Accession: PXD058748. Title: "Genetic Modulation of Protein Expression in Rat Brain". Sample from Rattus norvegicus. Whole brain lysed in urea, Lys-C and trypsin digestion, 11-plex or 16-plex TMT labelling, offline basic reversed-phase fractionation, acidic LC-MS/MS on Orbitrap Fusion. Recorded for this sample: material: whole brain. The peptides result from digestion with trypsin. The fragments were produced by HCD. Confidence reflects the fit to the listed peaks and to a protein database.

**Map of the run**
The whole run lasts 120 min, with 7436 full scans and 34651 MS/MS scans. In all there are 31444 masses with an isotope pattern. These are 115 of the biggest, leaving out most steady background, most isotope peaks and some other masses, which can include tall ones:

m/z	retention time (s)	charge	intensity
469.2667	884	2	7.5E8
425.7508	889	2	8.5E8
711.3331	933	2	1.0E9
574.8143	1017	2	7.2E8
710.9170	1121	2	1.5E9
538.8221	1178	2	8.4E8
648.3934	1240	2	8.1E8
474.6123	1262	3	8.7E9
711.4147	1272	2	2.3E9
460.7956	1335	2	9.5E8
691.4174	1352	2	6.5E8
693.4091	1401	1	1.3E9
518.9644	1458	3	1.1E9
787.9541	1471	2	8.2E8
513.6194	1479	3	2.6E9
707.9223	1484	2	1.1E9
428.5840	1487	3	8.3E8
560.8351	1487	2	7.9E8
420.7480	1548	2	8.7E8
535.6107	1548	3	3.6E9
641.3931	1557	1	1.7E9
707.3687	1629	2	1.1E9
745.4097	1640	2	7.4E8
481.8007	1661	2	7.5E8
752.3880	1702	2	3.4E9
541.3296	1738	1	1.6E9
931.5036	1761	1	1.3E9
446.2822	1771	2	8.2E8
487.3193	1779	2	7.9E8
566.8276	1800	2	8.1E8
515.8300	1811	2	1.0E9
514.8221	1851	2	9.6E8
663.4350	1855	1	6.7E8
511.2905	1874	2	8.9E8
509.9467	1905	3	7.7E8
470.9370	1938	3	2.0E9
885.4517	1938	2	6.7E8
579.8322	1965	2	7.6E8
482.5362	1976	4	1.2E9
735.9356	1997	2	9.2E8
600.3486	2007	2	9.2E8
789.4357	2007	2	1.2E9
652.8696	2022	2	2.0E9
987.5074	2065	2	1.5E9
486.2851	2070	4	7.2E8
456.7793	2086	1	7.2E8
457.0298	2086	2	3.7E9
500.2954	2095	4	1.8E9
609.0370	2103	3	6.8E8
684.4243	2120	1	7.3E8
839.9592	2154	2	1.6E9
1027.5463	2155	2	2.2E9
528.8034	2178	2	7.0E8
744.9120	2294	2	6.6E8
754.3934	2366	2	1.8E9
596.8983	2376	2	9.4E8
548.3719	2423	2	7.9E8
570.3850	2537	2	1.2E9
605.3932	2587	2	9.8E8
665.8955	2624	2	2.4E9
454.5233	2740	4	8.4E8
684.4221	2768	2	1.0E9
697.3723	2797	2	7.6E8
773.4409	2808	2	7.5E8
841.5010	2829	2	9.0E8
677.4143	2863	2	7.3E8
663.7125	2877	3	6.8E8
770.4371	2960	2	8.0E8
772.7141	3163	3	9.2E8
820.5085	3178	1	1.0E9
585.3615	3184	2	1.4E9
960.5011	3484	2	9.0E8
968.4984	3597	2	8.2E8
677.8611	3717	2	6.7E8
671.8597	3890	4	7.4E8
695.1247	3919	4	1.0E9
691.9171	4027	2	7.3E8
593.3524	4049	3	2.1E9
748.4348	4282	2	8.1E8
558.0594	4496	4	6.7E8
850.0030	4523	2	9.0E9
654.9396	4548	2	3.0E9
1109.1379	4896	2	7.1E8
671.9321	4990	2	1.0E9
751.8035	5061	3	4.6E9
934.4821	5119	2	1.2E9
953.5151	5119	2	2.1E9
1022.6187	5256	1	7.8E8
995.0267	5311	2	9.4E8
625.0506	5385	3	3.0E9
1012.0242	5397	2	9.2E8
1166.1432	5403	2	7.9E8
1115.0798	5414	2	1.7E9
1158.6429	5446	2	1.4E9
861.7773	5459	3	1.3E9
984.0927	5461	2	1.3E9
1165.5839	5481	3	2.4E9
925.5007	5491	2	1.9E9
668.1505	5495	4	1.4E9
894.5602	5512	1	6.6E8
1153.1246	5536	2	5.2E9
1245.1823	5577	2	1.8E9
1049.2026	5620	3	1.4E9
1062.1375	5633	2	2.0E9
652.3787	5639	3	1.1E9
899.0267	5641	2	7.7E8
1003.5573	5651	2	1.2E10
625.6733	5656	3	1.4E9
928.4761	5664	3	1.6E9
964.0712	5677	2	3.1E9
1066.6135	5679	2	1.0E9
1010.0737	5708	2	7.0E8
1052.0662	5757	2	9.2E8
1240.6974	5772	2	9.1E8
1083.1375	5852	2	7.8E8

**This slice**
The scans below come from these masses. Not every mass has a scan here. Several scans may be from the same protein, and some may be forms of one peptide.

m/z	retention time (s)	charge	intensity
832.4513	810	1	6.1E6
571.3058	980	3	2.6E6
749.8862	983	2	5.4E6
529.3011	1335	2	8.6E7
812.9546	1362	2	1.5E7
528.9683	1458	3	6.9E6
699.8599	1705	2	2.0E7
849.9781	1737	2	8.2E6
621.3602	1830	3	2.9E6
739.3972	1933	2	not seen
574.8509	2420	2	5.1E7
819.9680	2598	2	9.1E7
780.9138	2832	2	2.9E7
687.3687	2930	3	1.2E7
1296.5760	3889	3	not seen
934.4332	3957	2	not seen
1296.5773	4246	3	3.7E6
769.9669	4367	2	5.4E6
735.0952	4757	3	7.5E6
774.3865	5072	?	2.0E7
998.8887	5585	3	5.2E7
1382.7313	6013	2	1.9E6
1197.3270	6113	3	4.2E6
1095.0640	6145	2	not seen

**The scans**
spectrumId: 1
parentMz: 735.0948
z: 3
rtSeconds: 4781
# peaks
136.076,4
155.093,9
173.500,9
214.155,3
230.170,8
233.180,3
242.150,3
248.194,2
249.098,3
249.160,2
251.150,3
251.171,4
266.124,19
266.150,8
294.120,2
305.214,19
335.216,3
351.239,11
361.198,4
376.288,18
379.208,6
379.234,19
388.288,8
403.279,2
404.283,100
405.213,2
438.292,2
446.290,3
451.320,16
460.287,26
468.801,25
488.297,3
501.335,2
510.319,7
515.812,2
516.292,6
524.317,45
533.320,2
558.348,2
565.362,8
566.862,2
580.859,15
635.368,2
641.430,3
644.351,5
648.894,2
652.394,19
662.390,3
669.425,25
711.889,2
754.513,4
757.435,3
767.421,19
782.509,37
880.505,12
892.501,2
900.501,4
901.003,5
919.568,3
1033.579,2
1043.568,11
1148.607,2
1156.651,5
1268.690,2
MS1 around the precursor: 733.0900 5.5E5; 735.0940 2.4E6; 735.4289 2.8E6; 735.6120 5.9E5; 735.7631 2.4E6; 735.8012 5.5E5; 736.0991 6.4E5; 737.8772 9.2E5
Ion assignments: 451.320 [y1 +K[TMTpro]], 565.362 [y2 +N], 652.394 [y3 +S], 767.421 [y4 +D], 880.505 [y5 +L], 1043.568 [y6 +Y], 1156.651 [y7 +L], 900.501 [y13(2+)], 404.283 [b1 +[TMTpro]-V], 501.335 [b2 +P], 669.425 [b4 +PA], 782.509 [b5 +I], 919.568 [b6 +H], 460.287 [b6(2+)], 524.317 [b7(2+) +Q], 580.859 [b8(2+) +L], 662.390 [b9(2+) +Y], 635.368 [y3-NH3], 376.288 [a1], 641.430 [a4], 754.513 [a5], 214.155 [int. QL-CO], 242.150 [int. QL], 251.150 [int. IH], 266.124 [int. HQ], 266.150 [int. PPA], 379.208 [int. IHQ], 379.234 [int. PPAI], 405.213 [int. QLY], 516.292 [int. PPAIH], 644.351 [int. PPAIHQ], 136.076 [Y immonium], 305.214 [whole tag], 901.003 [y13(2+) 13C]
Peptide candidates: {"[TMTpro]-VPPAIHQLYLDSNK[TMTpro]": "almost certain, 99%"}
From: Prolargin (Prelp, Q9EQP5)

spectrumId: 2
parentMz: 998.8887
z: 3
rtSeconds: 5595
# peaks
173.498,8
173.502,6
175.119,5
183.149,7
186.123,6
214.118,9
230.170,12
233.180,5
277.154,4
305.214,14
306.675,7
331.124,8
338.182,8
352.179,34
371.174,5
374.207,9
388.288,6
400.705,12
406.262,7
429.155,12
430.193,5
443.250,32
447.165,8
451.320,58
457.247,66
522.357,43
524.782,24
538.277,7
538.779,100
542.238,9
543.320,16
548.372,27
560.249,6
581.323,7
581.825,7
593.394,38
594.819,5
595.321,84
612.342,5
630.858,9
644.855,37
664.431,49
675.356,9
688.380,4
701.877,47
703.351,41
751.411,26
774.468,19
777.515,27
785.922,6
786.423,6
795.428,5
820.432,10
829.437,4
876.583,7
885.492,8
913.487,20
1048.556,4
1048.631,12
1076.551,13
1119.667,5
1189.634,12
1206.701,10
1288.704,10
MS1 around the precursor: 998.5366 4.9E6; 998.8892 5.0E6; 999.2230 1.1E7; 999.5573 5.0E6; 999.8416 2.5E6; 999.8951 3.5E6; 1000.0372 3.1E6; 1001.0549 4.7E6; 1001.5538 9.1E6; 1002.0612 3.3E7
Ion assignments: 451.320 [y1 +K[TMTpro]], 522.357 [y2 +A], 593.394 [y3 +A], 664.431 [y4 +A], 777.515 [y5 +I], 876.583 [y6 +V], 1048.631 [y8 +GD], 1119.667 [y9 +A], 1206.701 [y10 +S], 406.262 [b1 +[TMTpro]-T], 543.320 [b2 +H], 703.351 [b3 +C[Carbamidomethyl]], 352.179 [b3(2+)], 400.705 [b4(2+) +P], 913.487 [b5 +I], 457.247 [b5(2+)], 1076.551 [b6 +Y], 538.779 [b6(2+)], 1189.634 [b7 +L], 595.321 [b7(2+)], 1288.704 [b8 +V], 644.855 [b8(2+)], 701.877 [b9(2+) +N], 751.411 [b10(2+) +V], 785.922 [b11-H2O(2+)], 829.437 [b12-H2O(2+)], 675.356 [a3], 885.492 [a5], 1048.556 [a6], 186.123 [int. VN-CO], 214.118 [int. VN], 277.154 [int. IY], 331.124 [int. SAGD], 371.174 [int. C[Carbamidomethyl]PI], 374.207 [int. PIY], 305.214 [whole tag], 786.423 [b11-H2O(2+) 13C]
Peptide candidates: {"[TMTpro]-THC[Carbamidomethyl]PIYLVNVSSISAGDVIAAAK[TMTpro]": "almost certain, 99%"}
From: Dihydropyrimidinase-related protein 5 (Dpysl5, Q9JHU0)

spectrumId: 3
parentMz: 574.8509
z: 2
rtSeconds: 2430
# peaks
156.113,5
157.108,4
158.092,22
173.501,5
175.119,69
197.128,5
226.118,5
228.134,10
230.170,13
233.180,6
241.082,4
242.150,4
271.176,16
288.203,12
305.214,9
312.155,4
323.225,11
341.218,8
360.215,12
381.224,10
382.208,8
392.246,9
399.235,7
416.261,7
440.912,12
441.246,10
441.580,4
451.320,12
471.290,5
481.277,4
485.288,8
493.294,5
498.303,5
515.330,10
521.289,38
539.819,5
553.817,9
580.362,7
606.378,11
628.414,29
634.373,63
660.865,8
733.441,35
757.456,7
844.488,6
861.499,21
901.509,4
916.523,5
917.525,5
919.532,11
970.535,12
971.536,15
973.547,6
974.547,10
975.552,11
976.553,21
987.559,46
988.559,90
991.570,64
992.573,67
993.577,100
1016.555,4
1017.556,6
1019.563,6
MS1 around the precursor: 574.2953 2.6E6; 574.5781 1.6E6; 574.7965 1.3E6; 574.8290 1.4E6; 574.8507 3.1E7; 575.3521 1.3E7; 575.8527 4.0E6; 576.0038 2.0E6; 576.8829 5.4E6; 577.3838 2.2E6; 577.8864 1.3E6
Ion assignments: 175.119 [y1 +R], 288.203 [y2 +L], 416.261 [y3 +Q], 515.330 [y4 +V], 628.414 [y5 +I], 757.456 [y6 +E], 392.246 [b1 +[TMTpro]-S], 521.289 [b2 +E], 634.373 [b3 +I], 733.441 [b4 +V], 861.499 [b5 +Q], 157.108 [y1-H2O], 158.092 [y1-NH3], 271.176 [y2-NH3], 399.235 [y3-NH3], 498.303 [y4-NH3], 493.294 [a2], 606.378 [a3], 341.218 [int. IVQ], 305.214 [whole tag]
Peptide candidates: {"[TMTpro]-SEIVQLR": "almost certain, 99%"}
From: Vigilin (Hdlbp, Q9Z1A6)

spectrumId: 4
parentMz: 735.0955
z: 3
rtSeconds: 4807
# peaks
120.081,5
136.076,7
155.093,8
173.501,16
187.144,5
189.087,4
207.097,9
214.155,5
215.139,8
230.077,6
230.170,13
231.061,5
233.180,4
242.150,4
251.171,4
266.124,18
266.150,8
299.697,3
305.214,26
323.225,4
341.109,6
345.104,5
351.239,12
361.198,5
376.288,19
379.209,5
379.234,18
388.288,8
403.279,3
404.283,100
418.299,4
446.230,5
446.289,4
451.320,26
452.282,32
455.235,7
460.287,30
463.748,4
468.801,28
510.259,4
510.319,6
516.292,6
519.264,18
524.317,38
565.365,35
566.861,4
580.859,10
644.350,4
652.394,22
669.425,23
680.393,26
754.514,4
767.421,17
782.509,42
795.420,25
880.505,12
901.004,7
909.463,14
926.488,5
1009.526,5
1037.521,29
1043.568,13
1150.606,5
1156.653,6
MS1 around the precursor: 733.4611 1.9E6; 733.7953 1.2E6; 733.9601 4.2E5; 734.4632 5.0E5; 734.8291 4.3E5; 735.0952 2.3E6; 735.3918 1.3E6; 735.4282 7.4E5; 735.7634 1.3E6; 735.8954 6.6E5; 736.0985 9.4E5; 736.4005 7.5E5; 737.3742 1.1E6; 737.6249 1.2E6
The same precursor as scan 1 and at about the same time. Shared peaks include that scan's b8(2+), y1, y2, y3, y4, y5, y6 and y7.
Ion assignments: 451.320 [y1 +K[TMTpro]], 565.365 [y2 +N], 652.394 [y3 +S], 767.421 [y4 +D], 880.505 [y5 +L], 1043.568 [y6 +Y], 1156.653 [y7 +L], 404.283 [b1 +[TMTpro]-V], 669.425 [b4 +PPA], 782.509 [b5 +I], 460.287 [b6(2+) +H], 524.317 [b7(2+) +Q], 580.859 [b8(2+) +L], 376.288 [a1], 754.514 [a5], 214.155 [int. QL-CO], 242.150 [int. QL], 266.124 [int. HQ], 266.150 [int. PPA], 379.209 [int. IHQ], 379.234 [int. PPAI], 516.292 [int. PPAIH], 644.350 [int. PPAIHQ], 136.076 [Y immonium], 305.214 [whole tag]
Peptide candidates: {"[TMTpro]-VPPAIHQLYLDSNK[TMTpro]": "almost certain, 99%"}
From: Prolargin (Prelp, Q9EQP5)

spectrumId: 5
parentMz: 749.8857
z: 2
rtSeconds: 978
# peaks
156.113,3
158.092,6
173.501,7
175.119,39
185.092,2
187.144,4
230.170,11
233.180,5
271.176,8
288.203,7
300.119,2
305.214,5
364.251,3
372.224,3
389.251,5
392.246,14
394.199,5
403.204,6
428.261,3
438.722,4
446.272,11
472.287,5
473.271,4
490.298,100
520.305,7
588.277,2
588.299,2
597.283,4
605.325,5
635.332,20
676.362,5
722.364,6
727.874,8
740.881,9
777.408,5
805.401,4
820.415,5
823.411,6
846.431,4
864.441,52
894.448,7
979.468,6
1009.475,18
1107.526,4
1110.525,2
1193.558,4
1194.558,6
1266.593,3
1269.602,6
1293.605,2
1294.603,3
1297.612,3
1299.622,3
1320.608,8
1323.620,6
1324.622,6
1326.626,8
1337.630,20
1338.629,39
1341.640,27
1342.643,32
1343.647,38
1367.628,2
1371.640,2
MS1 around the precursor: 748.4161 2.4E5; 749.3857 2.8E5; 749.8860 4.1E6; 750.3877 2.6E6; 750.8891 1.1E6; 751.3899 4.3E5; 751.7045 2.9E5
Ion assignments: 175.119 [y1 +R], 288.203 [y2 +L], 389.251 [y3 +T], 490.298 [y4 +T], 605.325 [y5 +D], 676.362 [y6 +A], 777.408 [y7 +T], 864.441 [y8 +S], 979.468 [y9 +D], 1107.526 [y10 +Q], 392.246 [b1 +[TMTpro]-S], 520.305 [b2 +Q], 635.332 [b3 +D], 722.364 [b4 +S], 823.411 [b5 +T], 894.448 [b6 +A], 1009.475 [b7 +D], 1110.525 [b8 +T], 158.092 [y1-NH3], 271.176 [y2-NH3], 372.224 [y3-NH3], 472.287 [y4-H2O], 473.271 [y4-NH3], 588.299 [y5-NH3], 846.431 [y8-H2O], 805.401 [b5-H2O], 1193.558 [b9-H2O], 364.251 [a1], 740.881 [precursor-H2O(2+)], 305.214 [whole tag]
Peptide candidates: {"[TMTpro]-SQDSTADTTLR": "almost certain, 99%"}
From: Treacher Collins Franceschetti syndrome 1, homolog (Predicted), isoform CRA_a (Tcof1_predicted, A6IXE0)

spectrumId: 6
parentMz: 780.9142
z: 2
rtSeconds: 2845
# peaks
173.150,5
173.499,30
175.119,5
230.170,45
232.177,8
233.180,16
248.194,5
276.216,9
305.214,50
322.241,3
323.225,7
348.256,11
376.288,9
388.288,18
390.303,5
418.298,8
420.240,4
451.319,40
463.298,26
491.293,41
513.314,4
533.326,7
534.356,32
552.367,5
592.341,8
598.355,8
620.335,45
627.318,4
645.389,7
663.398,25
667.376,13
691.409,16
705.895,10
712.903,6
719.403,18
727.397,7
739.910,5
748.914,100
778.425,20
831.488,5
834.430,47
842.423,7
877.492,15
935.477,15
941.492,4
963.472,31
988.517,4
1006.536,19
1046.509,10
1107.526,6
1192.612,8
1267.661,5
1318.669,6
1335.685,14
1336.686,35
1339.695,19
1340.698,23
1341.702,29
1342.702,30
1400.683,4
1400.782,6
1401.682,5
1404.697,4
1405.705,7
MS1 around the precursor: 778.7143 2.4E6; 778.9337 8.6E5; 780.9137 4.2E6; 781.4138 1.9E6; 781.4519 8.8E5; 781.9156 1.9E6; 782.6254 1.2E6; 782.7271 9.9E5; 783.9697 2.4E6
Ion assignments: 451.319 [y1 +K[TMTpro]], 598.355 [y2 +M[Oxidation]], 727.397 [y3 +E], 842.423 [y4 +D], 941.492 [y5 +V], 491.293 [b1 +[TMTpro]-W], 620.335 [b2 +E], 719.403 [b3 +V], 834.430 [b4 +D], 963.472 [b5 +E], 534.356 [y2-CH4SO], 663.398 [y3-CH4SO], 778.425 [y4-CH4SO], 877.492 [y5-CH4SO], 1006.536 [y6-CH4SO], 1046.509 [b6-CH4SO], 463.298 [a1], 592.341 [a2], 691.409 [a3], 935.477 [a5], 748.914 [precursor-CH4SO(2+)], 305.214 [whole tag]
Peptide candidates: {"[TMTpro]-WEVDEM[Oxidation]K[TMTpro]": "almost certain, 99%"}
From: Calnexin (Canx, P35565)

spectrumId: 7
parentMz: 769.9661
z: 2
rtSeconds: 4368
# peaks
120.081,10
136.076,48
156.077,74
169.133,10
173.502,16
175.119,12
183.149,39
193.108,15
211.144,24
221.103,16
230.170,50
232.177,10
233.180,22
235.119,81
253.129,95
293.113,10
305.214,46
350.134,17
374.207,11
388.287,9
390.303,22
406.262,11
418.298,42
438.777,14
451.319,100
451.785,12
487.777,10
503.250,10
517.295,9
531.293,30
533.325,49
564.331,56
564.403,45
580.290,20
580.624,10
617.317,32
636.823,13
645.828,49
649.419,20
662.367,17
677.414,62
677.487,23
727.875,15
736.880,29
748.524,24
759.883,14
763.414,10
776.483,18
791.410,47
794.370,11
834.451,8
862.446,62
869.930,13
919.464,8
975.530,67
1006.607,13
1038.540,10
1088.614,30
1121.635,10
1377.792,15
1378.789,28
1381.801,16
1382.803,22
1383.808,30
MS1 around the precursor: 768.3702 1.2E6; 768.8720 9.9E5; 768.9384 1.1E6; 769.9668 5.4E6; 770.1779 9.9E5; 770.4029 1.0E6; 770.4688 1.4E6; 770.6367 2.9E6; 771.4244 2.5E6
Ion assignments: 451.319 [y1 +K[TMTpro]], 564.403 [y2 +L], 677.487 [y3 +L], 748.524 [y4 +A], 1006.607 [y6 +EE], 1121.635 [y7 +D], 418.298 [b1 +[TMTpro]-L], 533.325 [b2 +D], 662.367 [b3 +E], 791.410 [b4 +E], 862.446 [b5 +A], 975.530 [b6 +L], 1088.614 [b7 +L], 390.303 [a1], 763.414 [a4], 834.451 [a5], 305.214 [whole tag]
Peptide candidates: {"[TMTpro]-LDEEALLK[TMTpro]": "almost certain, 99%"}
From: U4/U6.U5 tri-snRNP-associated protein 1 (Sart1, Q5XIW8)

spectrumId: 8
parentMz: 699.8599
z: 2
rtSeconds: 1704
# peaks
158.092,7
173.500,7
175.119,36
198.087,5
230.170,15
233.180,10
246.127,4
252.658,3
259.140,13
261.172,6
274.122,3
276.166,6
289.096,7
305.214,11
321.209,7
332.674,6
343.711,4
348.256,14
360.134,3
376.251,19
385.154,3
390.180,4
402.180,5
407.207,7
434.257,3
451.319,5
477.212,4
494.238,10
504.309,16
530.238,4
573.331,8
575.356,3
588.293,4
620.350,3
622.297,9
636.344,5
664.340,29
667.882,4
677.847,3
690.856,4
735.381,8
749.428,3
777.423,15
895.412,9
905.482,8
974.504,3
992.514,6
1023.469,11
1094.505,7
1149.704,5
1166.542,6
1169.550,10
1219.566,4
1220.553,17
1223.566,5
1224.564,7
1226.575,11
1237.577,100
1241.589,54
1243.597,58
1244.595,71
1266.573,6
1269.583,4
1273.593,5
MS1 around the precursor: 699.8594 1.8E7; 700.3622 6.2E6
Ion assignments: 175.119 [y1 +R], 276.166 [y2 +T], 407.207 [y3 +M], 494.238 [y4 +S], 622.297 [y5 +Q], 735.381 [y6 +I], 895.412 [y7 +C[Carbamidomethyl]], 1023.469 [y8 +Q], 376.251 [b1 +[TMTpro]-A], 504.309 [b2 +Q], 664.340 [b3 +C[Carbamidomethyl]], 777.423 [b4 +I], 905.482 [b5 +Q], 992.514 [b6 +S], 158.092 [y1-NH3], 259.140 [y2-NH3], 390.180 [y3-NH3], 477.212 [y4-NH3], 974.504 [b6-H2O], 348.256 [a1], 636.344 [a3], 749.428 [a4], 690.856 [precursor-H2O(2+)], 402.180 [int. QC[Carbamidomethyl]I], 530.238 [int. QC[Carbamidomethyl]IQ], 305.214 [whole tag]
Peptide candidates: {"[TMTpro]-AQC[Carbamidomethyl]IQSMTR": "almost certain, 99%"}
From: Septin-4 (Septin4, A0A096MJN4)

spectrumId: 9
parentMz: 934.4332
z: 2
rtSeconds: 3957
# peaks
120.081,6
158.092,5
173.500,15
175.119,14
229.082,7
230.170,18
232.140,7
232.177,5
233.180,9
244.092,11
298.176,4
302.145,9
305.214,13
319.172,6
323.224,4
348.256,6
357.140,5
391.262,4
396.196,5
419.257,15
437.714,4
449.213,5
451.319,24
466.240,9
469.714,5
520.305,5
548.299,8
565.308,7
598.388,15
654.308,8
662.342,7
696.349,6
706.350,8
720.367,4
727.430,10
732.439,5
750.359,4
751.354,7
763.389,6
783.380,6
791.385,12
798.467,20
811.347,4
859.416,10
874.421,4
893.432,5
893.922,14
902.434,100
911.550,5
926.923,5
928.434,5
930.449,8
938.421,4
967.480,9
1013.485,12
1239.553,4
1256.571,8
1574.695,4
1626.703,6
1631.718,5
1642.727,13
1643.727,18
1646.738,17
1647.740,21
Ion assignments: 175.119 [y1 +R], 232.140 [y2 +G], 319.172 [y3 +S], 466.240 [y4 +F], 565.308 [y5 +V], 696.349 [y6 +M], 783.380 [y7 +S], 930.449 [y8 +F], 419.257 [b1 +[TMTpro]-N], 548.299 [b2 +E], 662.342 [b3 +N], 791.385 [b4 +E], 938.421 [b5 +M[Oxidation]], 158.092 [y1-NH3], 302.145 [y3-NH3], 449.213 [y4-NH3], 1013.485 [y9-CH4SO], 1256.571 [y11-CH4SO], 874.421 [b5-CH4SO], 391.262 [a1], 520.305 [a2], 763.389 [a4], 902.434 [precursor-CH4SO(2+)], 120.081 [F immonium], 305.214 [whole tag]
Peptide candidates: {"[TMTpro]-NENEM[Oxidation]FSMVFSGR": "almost certain, 99%"}
From: V-type proton ATPase 116 kDa subunit a 1 (Atp6v0a1, P25286)

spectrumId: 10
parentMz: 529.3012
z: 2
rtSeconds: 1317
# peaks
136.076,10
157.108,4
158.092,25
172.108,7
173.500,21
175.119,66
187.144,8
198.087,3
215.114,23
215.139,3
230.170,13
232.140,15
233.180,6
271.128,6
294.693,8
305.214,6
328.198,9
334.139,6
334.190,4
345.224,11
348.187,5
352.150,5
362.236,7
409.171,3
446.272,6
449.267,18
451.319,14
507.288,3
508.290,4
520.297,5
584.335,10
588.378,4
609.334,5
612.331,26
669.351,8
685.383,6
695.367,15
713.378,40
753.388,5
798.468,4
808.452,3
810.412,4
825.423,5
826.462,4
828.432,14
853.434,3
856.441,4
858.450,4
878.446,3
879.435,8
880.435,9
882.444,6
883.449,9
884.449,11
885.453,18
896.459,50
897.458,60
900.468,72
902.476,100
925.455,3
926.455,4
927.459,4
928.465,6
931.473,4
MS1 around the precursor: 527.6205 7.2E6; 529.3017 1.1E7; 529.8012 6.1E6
Ion assignments: 175.119 [y1 +R], 232.140 [y2 +G], 345.224 [y3 +I], 446.272 [y4 +T], 609.334 [y5 +Y], 362.236 [b1 +[TMTpro]-G], 449.267 [b2 +S], 612.331 [b3 +Y], 713.378 [b4 +T], 826.462 [b5 +I], 157.108 [y1-H2O], 158.092 [y1-NH3], 215.114 [y2-NH3], 328.198 [y3-NH3], 695.367 [b4-H2O], 808.452 [b5-H2O], 584.335 [a3], 685.383 [a4], 798.468 [a5], 520.297 [precursor-H2O(2+)], 334.139 [int. SYT-H2O], 352.150 [int. SYT], 136.076 [Y immonium], 305.214 [whole tag]
Peptide candidates: {"[TMTpro]-GSYTIGR": "about even, 50%", "[TMTpro]-GSYTLGR": "about even, 50%"}
These differ only by I and L, which have the same mass.
From: Potassium channel tetramerization domain containing 12 (Kctd12, A0A8I5Y7I2)

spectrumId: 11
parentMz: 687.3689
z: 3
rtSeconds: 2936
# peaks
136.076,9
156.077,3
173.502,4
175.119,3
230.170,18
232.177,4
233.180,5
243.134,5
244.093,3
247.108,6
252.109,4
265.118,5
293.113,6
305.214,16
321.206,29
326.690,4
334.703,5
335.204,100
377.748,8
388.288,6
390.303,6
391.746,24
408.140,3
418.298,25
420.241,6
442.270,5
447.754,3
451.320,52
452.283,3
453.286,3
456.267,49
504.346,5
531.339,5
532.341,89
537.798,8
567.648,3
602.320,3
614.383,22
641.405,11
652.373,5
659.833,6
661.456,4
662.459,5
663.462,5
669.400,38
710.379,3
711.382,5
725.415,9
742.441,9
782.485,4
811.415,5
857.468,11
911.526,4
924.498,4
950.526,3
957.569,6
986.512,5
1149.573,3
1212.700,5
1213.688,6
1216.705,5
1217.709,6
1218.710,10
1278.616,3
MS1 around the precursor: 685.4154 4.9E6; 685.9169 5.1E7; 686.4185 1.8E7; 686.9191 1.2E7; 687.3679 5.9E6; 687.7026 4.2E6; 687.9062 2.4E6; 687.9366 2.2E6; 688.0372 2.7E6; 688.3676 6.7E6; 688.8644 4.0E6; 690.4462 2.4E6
Ion assignments: 451.320 [y1 +K[TMTpro]], 614.383 [y2 +Y], 742.441 [y3 +Q], 857.468 [y4 +D], 986.512 [y5 +E], 1149.573 [y6 +Y], 1278.616 [y7 +E], 418.298 [b1 +[TMTpro]-I], 532.341 [b2 +N], 669.400 [b3 +H], 335.204 [b3(2+)], 782.485 [b4 +L], 391.746 [b4(2+)], 911.526 [b5 +E], 456.267 [b5(2+)], 537.798 [b6(2+) +Y], 602.320 [b7(2+) +E], 659.833 [b8(2+) +D], 725.415 [y3-NH3], 652.373 [b3-NH3], 326.690 [b3-NH3(2+)], 447.754 [b5-NH3(2+)], 390.303 [a1], 504.346 [a2], 641.405 [a3], 243.134 [int. LE], 244.093 [int. DQ], 252.109 [int. NH], 265.118 [int. EY-CO], 293.113 [int. EY], 408.140 [int. YED], 136.076 [Y immonium], 305.214 [whole tag]
Peptide candidates: {"[TMTpro]-INHLEYEDQYK[TMTpro]": "almost certain, 99%"}
From: RAD21 homolog (S. pombe) (Rad21, A0A8I6ANZ0)

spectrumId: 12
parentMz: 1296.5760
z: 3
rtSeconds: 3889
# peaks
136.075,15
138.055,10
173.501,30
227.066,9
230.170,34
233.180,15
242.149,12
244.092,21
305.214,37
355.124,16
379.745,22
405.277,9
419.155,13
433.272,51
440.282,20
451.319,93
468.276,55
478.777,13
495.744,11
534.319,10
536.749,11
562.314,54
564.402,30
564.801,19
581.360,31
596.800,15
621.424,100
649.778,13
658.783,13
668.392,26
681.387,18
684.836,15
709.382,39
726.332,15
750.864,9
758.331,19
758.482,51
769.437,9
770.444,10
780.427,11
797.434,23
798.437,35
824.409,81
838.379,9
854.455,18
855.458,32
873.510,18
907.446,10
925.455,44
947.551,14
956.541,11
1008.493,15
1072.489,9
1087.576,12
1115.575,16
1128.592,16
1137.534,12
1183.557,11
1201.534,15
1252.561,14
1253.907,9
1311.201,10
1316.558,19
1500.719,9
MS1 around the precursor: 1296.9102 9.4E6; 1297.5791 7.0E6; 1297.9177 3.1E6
Ion assignments: 451.319 [y1 +K[TMTpro]], 564.402 [y2 +L], 621.424 [y3 +G], 758.482 [y4 +H], 379.745 [y4(2+)], 873.510 [y5 +D], 596.800 [y8(2+) +GDM[Oxidation]], 433.272 [b1 +[TMTpro]-Q], 562.314 [b2 +E], 709.382 [b3 +F], 824.409 [b4 +D], 925.455 [b5 +T], 1072.489 [b6 +M[Oxidation]], 1201.534 [b7 +E], 1316.558 [b8 +D], 956.541 [y6-CH4SO], 1128.592 [y8-CH4SO], 564.801 [y8-CH4SO(2+)], 1500.719 [y11-CH4SO], 838.379 [y12-NH3(2+)], 907.446 [b5-H2O], 1008.493 [b6-CH4SO], 1137.534 [b7-CH4SO], 1252.561 [b8-CH4SO], 405.277 [a1], 534.319 [a2], 681.387 [a3], 242.149 [int. LQ], 244.092 [int. DQ], 136.075 [Y immonium], 305.214 [whole tag]
Peptide candidates: {"[TMTpro]-QEFDTM[Oxidation]EDQAGDYTMLQDQEGDM[Oxidation]DHGLK[TMTpro]": "more likely than not, 65%", "[TMTpro]-QEFDTM[Oxidation]EDQAGDYTM[Oxidation]LQDQEGDMDHGLK[TMTpro]": "less likely, 30%"}
The fragments leave the site open.
From: Microtubule-associated protein tau (Mapt, P19332)

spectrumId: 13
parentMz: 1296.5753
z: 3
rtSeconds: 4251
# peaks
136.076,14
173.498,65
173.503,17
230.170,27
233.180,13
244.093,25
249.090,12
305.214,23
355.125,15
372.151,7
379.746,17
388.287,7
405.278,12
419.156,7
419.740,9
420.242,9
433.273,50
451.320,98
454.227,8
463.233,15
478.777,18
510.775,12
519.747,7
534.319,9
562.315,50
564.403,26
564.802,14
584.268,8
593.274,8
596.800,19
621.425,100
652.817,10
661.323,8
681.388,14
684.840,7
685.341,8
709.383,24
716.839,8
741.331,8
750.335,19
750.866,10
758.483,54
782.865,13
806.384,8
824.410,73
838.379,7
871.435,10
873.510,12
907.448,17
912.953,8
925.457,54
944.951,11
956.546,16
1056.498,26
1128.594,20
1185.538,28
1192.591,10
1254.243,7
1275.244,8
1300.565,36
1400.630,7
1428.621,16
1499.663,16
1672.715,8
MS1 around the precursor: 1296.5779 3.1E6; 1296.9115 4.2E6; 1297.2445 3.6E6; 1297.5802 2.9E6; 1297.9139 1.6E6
Ion assignments: 451.320 [y1 +K[TMTpro]], 564.403 [y2 +L], 621.425 [y3 +G], 758.483 [y4 +H], 379.746 [y4(2+)], 873.510 [y5 +D], 510.775 [y6(2+) +M[Oxidation]], 1192.591 [y8 +GD], 596.800 [y8(2+)], 661.323 [y9(2+) +E], 782.865 [y11(2+) +DQ], 433.273 [b1 +[TMTpro]-Q], 562.315 [b2 +E], 709.383 [b3 +F], 824.410 [b4 +D], 925.457 [b5 +T], 1056.498 [b6 +M], 1185.538 [b7 +E], 1300.565 [b8 +D], 1428.621 [b9 +Q], 1499.663 [b10 +A], 956.546 [y6-CH4SO], 478.777 [y6-CH4SO(2+)], 1128.594 [y8-CH4SO], 564.802 [y8-CH4SO(2+)], 716.839 [y10-NH3(2+)], 750.866 [y11-CH4SO(2+)], 838.379 [y12-NH3(2+)], 907.448 [b5-H2O], 405.278 [a1], 534.319 [a2], 681.388 [a3], 1400.630 [a9], 1275.244 [precursor-CH4SO(3+)], 244.093 [int. DQ], 249.090 [int. TM[Oxidation]], 372.151 [int. QDQ], 136.076 [Y immonium], 305.214 [whole tag]
Peptide candidates: {"[TMTpro]-QEFDTMEDQAGDYTM[Oxidation]LQDQEGDM[Oxidation]DHGLK[TMTpro]": "almost certain, 99%"}
From: Microtubule-associated protein tau (Mapt, P19332)

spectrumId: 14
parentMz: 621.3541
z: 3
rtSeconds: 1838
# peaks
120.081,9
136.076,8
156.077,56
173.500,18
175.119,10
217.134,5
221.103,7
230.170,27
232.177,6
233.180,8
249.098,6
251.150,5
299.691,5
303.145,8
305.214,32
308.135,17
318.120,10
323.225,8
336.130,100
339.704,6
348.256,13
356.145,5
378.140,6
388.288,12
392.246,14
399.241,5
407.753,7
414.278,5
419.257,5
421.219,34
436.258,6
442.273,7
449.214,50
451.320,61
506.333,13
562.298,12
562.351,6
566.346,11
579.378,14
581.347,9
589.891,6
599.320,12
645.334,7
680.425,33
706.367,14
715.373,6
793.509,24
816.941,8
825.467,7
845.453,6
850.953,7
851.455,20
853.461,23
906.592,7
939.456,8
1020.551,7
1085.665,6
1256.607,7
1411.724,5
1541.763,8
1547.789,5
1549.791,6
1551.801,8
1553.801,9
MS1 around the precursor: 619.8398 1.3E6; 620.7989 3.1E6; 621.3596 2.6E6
Ion assignments: 451.320 [y1 +K[TMTpro]], 566.346 [y2 +D], 1020.551 [y6], 442.273 [b1 +[TMTpro]-H], 299.691 [b2(2+) +R], 599.320 [b7(2+)], 1411.724 [b9 +VD], 706.367 [b9(2+)], 581.347 [b2-NH3], 339.704 [b3-NH3(2+)], 825.467 [b4-NH3], 414.278 [a1], 120.081 [F immonium], 305.214 [whole tag]
Peptide candidates: {"[TMTpro]-HRPFPEEVDK[TMTpro]": "almost certain, 99%"}
From: Ral GTPase-activating protein subunit beta (Ralgapb, P86410)

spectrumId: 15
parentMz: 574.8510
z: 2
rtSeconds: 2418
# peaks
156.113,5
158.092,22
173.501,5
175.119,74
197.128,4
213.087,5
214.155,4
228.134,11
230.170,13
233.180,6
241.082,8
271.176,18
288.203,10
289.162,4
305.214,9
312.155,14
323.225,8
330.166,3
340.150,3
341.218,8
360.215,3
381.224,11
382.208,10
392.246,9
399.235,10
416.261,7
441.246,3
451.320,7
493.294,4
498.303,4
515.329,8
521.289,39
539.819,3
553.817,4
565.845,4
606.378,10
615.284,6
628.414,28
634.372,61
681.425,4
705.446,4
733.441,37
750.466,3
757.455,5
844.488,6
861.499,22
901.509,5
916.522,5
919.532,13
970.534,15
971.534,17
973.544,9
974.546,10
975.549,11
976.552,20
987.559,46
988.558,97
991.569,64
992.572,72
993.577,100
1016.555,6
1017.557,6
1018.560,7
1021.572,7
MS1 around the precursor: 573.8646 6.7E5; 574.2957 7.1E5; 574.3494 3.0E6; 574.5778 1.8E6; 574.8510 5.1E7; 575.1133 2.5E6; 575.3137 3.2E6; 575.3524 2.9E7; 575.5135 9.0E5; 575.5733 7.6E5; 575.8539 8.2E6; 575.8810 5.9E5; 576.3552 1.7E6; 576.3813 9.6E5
The same precursor as scan 3 and at about the same time. The peaks in common include that scan's b4, b5, y1, y2, y3, y4, y5 and y6.
Ion assignments: 175.119 [y1 +R], 288.203 [y2 +L], 416.261 [y3 +Q], 515.329 [y4 +V], 628.414 [y5 +I], 757.455 [y6 +E], 392.246 [b1 +[TMTpro]-S], 521.289 [b2 +E], 634.372 [b3 +I], 733.441 [b4 +V], 861.499 [b5 +Q], 158.092 [y1-NH3], 271.176 [y2-NH3], 399.235 [y3-NH3], 498.303 [y4-NH3], 493.294 [a2], 606.378 [a3], 705.446 [a4], 565.845 [precursor-H2O(2+)], 341.218 [int. IVQ], 305.214 [whole tag]
Peptide candidates: {"[TMTpro]-SEIVQLR": "almost certain, 99%"}
From: Vigilin (Hdlbp, Q9Z1A6)

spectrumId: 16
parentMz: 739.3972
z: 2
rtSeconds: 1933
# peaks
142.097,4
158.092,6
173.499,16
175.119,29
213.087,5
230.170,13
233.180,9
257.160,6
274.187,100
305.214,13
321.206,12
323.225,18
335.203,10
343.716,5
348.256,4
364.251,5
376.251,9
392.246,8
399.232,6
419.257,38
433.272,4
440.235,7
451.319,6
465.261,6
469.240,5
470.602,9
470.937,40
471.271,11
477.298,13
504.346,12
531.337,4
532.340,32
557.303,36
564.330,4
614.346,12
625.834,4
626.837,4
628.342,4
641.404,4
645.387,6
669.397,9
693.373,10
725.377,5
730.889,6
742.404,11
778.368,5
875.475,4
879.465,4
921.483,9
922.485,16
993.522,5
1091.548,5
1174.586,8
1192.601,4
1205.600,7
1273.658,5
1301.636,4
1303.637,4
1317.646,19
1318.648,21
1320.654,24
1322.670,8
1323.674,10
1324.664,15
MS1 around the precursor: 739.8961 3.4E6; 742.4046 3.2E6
Ion assignments: 175.119 [y1 +R], 274.187 [y2 +V], 557.303 [y5 +APD], 392.246 [b1 +[TMTpro]-S], 564.330 [b3 +TA], 693.373 [b4 +E], 921.483 [b6 +ID], 158.092 [y1-NH3], 257.160 [y2-NH3], 469.240 [y4-NH3], 364.251 [a1], 305.214 [whole tag]
Peptide candidates: {"[TMTpro]-STAEIDAPDVR": "highly likely, 90%"}
From: Dishevelled-binding antagonist of beta-catenin 3 (Dact3, M0R4J7)

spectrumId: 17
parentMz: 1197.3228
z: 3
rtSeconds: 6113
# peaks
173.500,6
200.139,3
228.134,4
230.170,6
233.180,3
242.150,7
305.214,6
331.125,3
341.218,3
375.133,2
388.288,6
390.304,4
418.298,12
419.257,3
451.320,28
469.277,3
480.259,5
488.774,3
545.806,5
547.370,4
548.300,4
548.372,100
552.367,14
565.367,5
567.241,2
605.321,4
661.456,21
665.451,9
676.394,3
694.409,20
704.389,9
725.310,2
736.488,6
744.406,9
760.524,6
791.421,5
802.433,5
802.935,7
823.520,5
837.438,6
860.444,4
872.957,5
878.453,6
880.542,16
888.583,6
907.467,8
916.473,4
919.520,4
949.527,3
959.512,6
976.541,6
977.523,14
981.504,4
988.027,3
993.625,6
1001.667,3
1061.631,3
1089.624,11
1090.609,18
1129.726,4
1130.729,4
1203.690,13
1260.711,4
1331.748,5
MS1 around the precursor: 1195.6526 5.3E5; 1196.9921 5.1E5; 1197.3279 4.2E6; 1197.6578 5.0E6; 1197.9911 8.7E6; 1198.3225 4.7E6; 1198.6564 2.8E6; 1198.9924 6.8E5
Ion assignments: 451.320 [y1 +K[TMTpro]], 548.372 [y2 +P], 661.456 [y3 +L], 760.524 [y4 +V], 888.583 [y5 +Q], 1001.667 [y6 +I], 1129.726 [y8 +GA], 565.367 [y8(2+)], 419.257 [b1 +[TMTpro]-N], 548.300 [b2 +E], 605.321 [b3 +G], 704.389 [b4 +V], 791.421 [b5 +S], 878.453 [b6 +S], 977.523 [b7 +V], 1090.609 [b8 +L], 1203.690 [b9 +L], 1260.711 [b10 +G], 1331.748 [b11 +A], 860.444 [b6-H2O], 959.512 [b7-H2O], 676.394 [a4], 949.527 [a7], 200.139 [int. NI-CO], 228.134 [int. NI], 242.150 [int. QL], 341.218 [int. IQV], 375.133 [int. MEN], 305.214 [whole tag], 1130.729 [y8 13C]
Peptide candidates: {"[TMTpro]-NEGVSSVLLGASNAEQLMENIGAIQVLPK[TMTpro]": "almost certain, 99%"}
From: Voltage-gated potassium channel subunit beta-2 (Kcnab2, P62483)

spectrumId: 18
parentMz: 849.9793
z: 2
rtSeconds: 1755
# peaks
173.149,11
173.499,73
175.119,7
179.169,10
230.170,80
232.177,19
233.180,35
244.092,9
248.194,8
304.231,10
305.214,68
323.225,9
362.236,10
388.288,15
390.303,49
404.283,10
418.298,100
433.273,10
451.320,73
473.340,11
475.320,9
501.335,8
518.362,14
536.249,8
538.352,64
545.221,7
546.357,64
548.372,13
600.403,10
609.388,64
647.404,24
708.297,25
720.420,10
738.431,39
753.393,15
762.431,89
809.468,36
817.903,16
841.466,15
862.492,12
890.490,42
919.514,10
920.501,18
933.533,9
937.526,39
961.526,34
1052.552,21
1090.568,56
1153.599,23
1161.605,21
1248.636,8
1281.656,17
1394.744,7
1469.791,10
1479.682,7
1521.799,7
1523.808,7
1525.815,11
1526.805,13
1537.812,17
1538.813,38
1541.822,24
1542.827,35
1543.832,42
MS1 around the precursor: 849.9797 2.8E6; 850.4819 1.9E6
Ion assignments: 451.320 [y1 +K[TMTpro]], 538.352 [y2 +S], 609.388 [y3 +A], 738.431 [y4 +E], 809.468 [y5 +A], 937.526 [y6 +Q], 1052.552 [y7 +D], 1153.599 [y8 +T], 1281.656 [y9 +Q], 418.298 [b1 +[TMTpro]-L], 546.357 [b2 +Q], 647.404 [b3 +T], 762.431 [b4 +D], 890.490 [b5 +Q], 961.526 [b6 +A], 1090.568 [b7 +E], 1161.605 [b8 +A], 1248.636 [b9 +S], 720.420 [y4-H2O], 919.514 [y6-H2O], 920.501 [y6-NH3], 390.303 [a1], 518.362 [a2], 862.492 [a5], 933.533 [a6], 841.466 [precursor-NH3(2+)], 244.092 [int. DQ], 305.214 [whole tag]
Peptide candidates: {"[TMTpro]-LQTDQAEASK[TMTpro]": "highly likely, 90%"}

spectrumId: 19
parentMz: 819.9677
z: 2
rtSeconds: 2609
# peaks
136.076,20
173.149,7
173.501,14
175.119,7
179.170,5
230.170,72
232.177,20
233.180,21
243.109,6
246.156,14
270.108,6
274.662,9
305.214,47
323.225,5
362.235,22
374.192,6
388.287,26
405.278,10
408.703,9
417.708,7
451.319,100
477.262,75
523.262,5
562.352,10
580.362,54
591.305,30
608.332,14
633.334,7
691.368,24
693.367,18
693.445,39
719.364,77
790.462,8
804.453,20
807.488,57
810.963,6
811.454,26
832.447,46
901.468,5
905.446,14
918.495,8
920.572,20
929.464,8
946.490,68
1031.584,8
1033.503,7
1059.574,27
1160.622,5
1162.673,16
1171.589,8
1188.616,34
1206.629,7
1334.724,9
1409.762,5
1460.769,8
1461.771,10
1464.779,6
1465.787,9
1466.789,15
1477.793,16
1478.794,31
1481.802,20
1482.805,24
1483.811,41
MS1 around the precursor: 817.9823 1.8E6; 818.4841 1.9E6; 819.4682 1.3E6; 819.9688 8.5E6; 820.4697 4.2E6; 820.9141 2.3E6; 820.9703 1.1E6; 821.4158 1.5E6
Ion assignments: 451.319 [y1 +K[TMTpro]], 580.362 [y2 +E], 693.445 [y3 +L], 807.488 [y4 +N], 920.572 [y5 +L], 1162.673 [y7 +NQ], 362.235 [b1 +[TMTpro]-G], 477.262 [b2 +D], 591.305 [b3 +N], 719.364 [b4 +Q], 832.447 [b5 +L], 946.490 [b6 +N], 1059.574 [b7 +L], 1188.616 [b8 +E], 562.352 [y2-H2O], 790.462 [y4-NH3], 929.464 [b6-NH3], 1171.589 [b8-NH3], 691.368 [a4], 804.453 [a5], 918.495 [a6], 1031.584 [a7], 1160.622 [a8], 810.963 [precursor-H2O(2+)], 811.454 [precursor-NH3(2+)], 243.109 [int. NQ], 305.214 [whole tag]
Peptide candidates: {"[TMTpro]-GDNQLNLEK[TMTpro]": "almost certain, 99%"}
From: Isoleucine--tRNA ligase, cytoplasmic (Iars1, F1LS86)

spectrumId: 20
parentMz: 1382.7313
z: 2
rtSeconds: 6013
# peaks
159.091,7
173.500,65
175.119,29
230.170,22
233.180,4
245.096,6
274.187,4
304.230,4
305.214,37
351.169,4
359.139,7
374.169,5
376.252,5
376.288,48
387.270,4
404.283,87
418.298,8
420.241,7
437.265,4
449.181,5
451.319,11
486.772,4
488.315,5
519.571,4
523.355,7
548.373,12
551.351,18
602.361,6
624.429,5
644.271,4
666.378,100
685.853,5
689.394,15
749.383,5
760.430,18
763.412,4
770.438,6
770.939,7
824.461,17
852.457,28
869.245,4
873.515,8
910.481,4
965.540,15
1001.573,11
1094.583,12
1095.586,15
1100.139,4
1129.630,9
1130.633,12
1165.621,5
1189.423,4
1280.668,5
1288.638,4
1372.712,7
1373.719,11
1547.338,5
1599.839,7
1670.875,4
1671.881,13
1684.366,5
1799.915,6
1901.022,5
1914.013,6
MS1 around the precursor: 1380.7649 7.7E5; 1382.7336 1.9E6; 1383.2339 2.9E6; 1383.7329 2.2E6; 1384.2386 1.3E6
Ion assignments: 175.119 [y1 +R], 274.187 [y2 +V], 387.270 [y3 +L], 488.315 [y4 +T], 602.361 [y5 +N], 689.394 [y6 +S], 760.430 [y7 +A], 873.515 [y8 +I], 1001.573 [y9 +Q], 1129.630 [y10 +Q], 1372.712 [y12 +NE], 1599.839 [y14 +NL], 1670.875 [y15 +A], 1799.915 [y16 +E], 404.283 [b1 +[TMTpro]-V], 551.351 [b2 +F], 666.378 [b3 +D], 852.457 [b4 +W], 965.540 [b5 +I], 1094.583 [b6 +E], 1165.621 [b7 +A], 376.288 [a1], 523.355 [a2], 824.461 [a4], 1373.719 [precursor-H2O(2+)], 374.169 [int. ASNT], 449.181 [int. FDW], 159.091 [W immonium], 305.214 [whole tag], 1095.586 [b6 13C], 1130.633 [y10 13C]
Peptide candidates: {"[TMTpro]-VFDWIEANLNEQQIASNTLVR": "almost certain, 99%"}
From: RCG36786, isoform CRA_b (rCG_36786, A6JS92)

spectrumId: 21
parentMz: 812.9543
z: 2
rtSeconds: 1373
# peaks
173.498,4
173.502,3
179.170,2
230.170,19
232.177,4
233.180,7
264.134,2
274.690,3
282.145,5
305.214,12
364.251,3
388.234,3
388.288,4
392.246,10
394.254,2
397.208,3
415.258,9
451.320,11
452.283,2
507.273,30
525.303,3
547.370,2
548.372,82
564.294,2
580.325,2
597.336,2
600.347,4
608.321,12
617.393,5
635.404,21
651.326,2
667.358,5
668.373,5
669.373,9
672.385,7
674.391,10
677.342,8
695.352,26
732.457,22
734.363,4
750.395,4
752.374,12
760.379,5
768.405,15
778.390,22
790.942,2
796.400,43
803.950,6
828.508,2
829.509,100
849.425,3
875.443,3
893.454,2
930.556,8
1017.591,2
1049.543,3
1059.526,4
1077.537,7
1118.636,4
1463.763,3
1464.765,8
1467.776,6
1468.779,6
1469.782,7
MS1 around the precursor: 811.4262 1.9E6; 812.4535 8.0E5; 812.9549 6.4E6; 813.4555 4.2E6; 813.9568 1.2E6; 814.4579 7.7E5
Ion assignments: 451.320 [y1 +K[TMTpro]], 548.372 [y2 +P], 635.404 [y3 +S], 732.457 [y4 +P], 829.509 [y5 +P], 415.258 [y5(2+)], 930.556 [y6 +T], 1017.591 [y7 +S], 1118.636 [y8 +T], 392.246 [b1 +[TMTpro]-S], 507.273 [b2 +D], 608.321 [b3 +T], 695.352 [b4 +S], 796.400 [b5 +T], 893.454 [b6 +P], 1077.537 [b8 +PS], 617.393 [y3-H2O], 677.342 [b4-H2O], 778.390 [b5-H2O], 875.443 [b6-H2O], 1059.526 [b8-H2O], 364.251 [a1], 580.325 [a3], 667.358 [a4], 768.405 [a5], 1049.543 [a8], 803.950 [precursor-H2O(2+)], 264.134 [int. PPS-H2O], 282.145 [int. PPS], 305.214 [whole tag]
Peptide candidates: {"[TMTpro]-SDTSTPPSPK[TMTpro]": "almost certain, 99%"}
From: Calnexin (Canx, P35565)

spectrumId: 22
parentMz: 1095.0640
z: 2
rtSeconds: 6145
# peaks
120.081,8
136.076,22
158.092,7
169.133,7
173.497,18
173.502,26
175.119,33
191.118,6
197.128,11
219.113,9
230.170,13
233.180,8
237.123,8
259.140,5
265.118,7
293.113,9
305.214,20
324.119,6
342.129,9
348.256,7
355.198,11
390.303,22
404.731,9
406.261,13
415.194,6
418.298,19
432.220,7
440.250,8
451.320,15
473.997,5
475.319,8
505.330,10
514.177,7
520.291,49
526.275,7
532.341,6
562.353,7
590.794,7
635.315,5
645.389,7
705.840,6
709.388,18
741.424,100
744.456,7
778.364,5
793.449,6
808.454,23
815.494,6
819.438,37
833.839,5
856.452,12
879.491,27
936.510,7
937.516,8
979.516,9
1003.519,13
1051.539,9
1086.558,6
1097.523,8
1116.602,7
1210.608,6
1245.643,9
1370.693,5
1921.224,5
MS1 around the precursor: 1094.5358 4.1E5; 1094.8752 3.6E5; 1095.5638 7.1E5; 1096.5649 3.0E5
Ion assignments: 175.119 [y1 +R], 520.291 [y4 +MLT], 635.315 [y5 +D], 819.438 [y7 +AL], 1097.523 [y9 +YD], 1210.608 [y10 +I], 418.298 [b1 +[TMTpro]-I], 475.319 [b2 +G], 532.341 [b3 +G], 793.449 [b6 +GGF], 979.516 [b8 +GE], 1370.693 [b11 +IYD], 158.092 [y1-NH3], 259.140 [y2-NH3], 390.303 [a1], 1086.558 [precursor-NH3(2+)], 120.081 [F immonium], 136.076 [Y immonium], 305.214 [whole tag]
Peptide candidates: {"[TMTpro]-IGGGGFGEIYDALDMLTR": "almost certain, 99%"}
From: non-specific serine/threonine protein kinase (Ttbk2, A0A8I6AER0)

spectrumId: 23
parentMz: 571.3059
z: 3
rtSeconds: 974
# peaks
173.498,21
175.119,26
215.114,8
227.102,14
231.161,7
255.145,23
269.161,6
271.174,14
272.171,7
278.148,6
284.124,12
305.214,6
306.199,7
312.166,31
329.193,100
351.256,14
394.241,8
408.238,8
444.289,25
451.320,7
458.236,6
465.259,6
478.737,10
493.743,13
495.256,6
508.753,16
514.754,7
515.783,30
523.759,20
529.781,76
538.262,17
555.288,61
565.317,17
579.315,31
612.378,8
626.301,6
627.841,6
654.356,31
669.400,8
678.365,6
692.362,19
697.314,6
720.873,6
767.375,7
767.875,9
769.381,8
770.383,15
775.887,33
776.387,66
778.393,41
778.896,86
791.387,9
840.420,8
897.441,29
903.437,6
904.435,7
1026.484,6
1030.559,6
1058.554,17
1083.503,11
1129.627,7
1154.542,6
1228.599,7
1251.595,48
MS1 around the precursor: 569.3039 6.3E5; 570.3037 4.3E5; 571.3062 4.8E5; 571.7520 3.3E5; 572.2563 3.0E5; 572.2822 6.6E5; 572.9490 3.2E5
Ion assignments: 175.119 [y1 +R], 272.171 [y2 +P], 329.193 [y3 +G], 458.236 [y4 +E], 555.288 [y5 +P], 278.148 [y5(2+)], 654.356 [y6 +V], 840.420 [y8 +GE], 897.441 [y9 +G], 1026.484 [y10 +E], 1083.503 [y11 +G], 1154.542 [y12 +A], 1251.595 [y13 +P], 626.301 [y13(2+)], 231.161 [b1(2+) +[TMTpro]-R], 408.238 [b5(2+)], 465.259 [b7(2+) +GG], 1058.554 [b8 +E], 529.781 [b8(2+)], 579.315 [b9(2+) +V], 627.841 [b10(2+) +P], 692.362 [b11(2+) +E], 720.873 [b12(2+) +G], 255.145 [y2-NH3], 312.166 [y3-NH3], 538.262 [y5-NH3], 271.174 [b2-NH3(2+)], 612.378 [b3-NH3], 306.199 [b3-H2O(2+)], 669.400 [b4-NH3], 1030.559 [a8], 227.102 [int. PE], 284.124 [int. PEG], 305.214 [whole tag]
Peptide candidates: {"[TMTpro]-RPAGEGGEVPEGPR": "almost certain, 99%"}
From: Anoctamin (Ano8, A0A8I6GCQ3)

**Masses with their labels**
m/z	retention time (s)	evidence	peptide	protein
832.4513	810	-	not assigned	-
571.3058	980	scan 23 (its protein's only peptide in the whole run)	[TMTpro]-RPAGEGGEVPEGPR	Ano8 (rests on one peptide)
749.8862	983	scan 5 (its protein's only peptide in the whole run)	[TMTpro]-SQDSTADTTLR	Treacher Collins Franceschetti syndrome 1, homolog (Predicted), isoform CRA_a (A6IXE0) (rests on one peptide)
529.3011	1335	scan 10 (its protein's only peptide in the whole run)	[TMTpro]-GSYTIGR (I or L uncertain)	Kctd12 (rests on one peptide)
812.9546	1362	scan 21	[TMTpro]-SDTSTPPSPK[TMTpro]	Canx
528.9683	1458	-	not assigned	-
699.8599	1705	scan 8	[TMTpro]-AQC[Carbamidomethyl]IQSMTR	Septin4
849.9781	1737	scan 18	[TMTpro]-LQTDQAEASK[TMTpro]	-
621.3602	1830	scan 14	[TMTpro]-HRPFPEEVDK[TMTpro]	Ralgapb
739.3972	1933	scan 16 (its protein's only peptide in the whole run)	[TMTpro]-STAEIDAPDVR	Dact3 (rests on one peptide)
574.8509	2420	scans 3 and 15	[TMTpro]-SEIVQLR	Hdlbp
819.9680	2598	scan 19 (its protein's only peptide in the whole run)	[TMTpro]-GDNQLNLEK[TMTpro]	Iars1 (rests on one peptide)
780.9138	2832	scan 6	[TMTpro]-WEVDEM[Oxidation]K[TMTpro]	Canx
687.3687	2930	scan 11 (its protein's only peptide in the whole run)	[TMTpro]-INHLEYEDQYK[TMTpro]	Rad21 (rests on one peptide)
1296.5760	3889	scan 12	[TMTpro]-QEFDTM[Oxidation]EDQAGDYTMLQDQEGDM[Oxidation]DHGLK[TMTpro] (site uncertain)	Mapt
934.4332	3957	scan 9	[TMTpro]-NENEM[Oxidation]FSMVFSGR	Atp6v0a1
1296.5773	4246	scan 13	[TMTpro]-QEFDTMEDQAGDYTM[Oxidation]LQDQEGDM[Oxidation]DHGLK[TMTpro]	Mapt
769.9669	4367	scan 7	[TMTpro]-LDEEALLK[TMTpro]	Sart1
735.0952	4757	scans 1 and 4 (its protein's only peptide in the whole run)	[TMTpro]-VPPAIHQLYLDSNK[TMTpro]	Prelp (rests on one peptide)
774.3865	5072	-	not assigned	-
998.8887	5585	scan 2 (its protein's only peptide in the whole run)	[TMTpro]-THC[Carbamidomethyl]PIYLVNVSSISAGDVIAAAK[TMTpro]	Dpysl5 (rests on one peptide)
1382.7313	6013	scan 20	[TMTpro]-VFDWIEANLNEQQIASNTLVR	RCG36786, isoform CRA_b (A6JS92)
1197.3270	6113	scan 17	[TMTpro]-NEGVSSVLLGASNAEQLMENIGAIQVLPK[TMTpro]	Kcnab2
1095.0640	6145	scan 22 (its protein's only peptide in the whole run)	[TMTpro]-IGGGGFGEIYDALDMLTR	Ttbk2 (rests on one peptide)

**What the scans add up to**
- Scans 6 and 21: 2 peptides of Calnexin (Canx, P35565). These scans cover residues 49-58 and 105-111 of its 591 residues.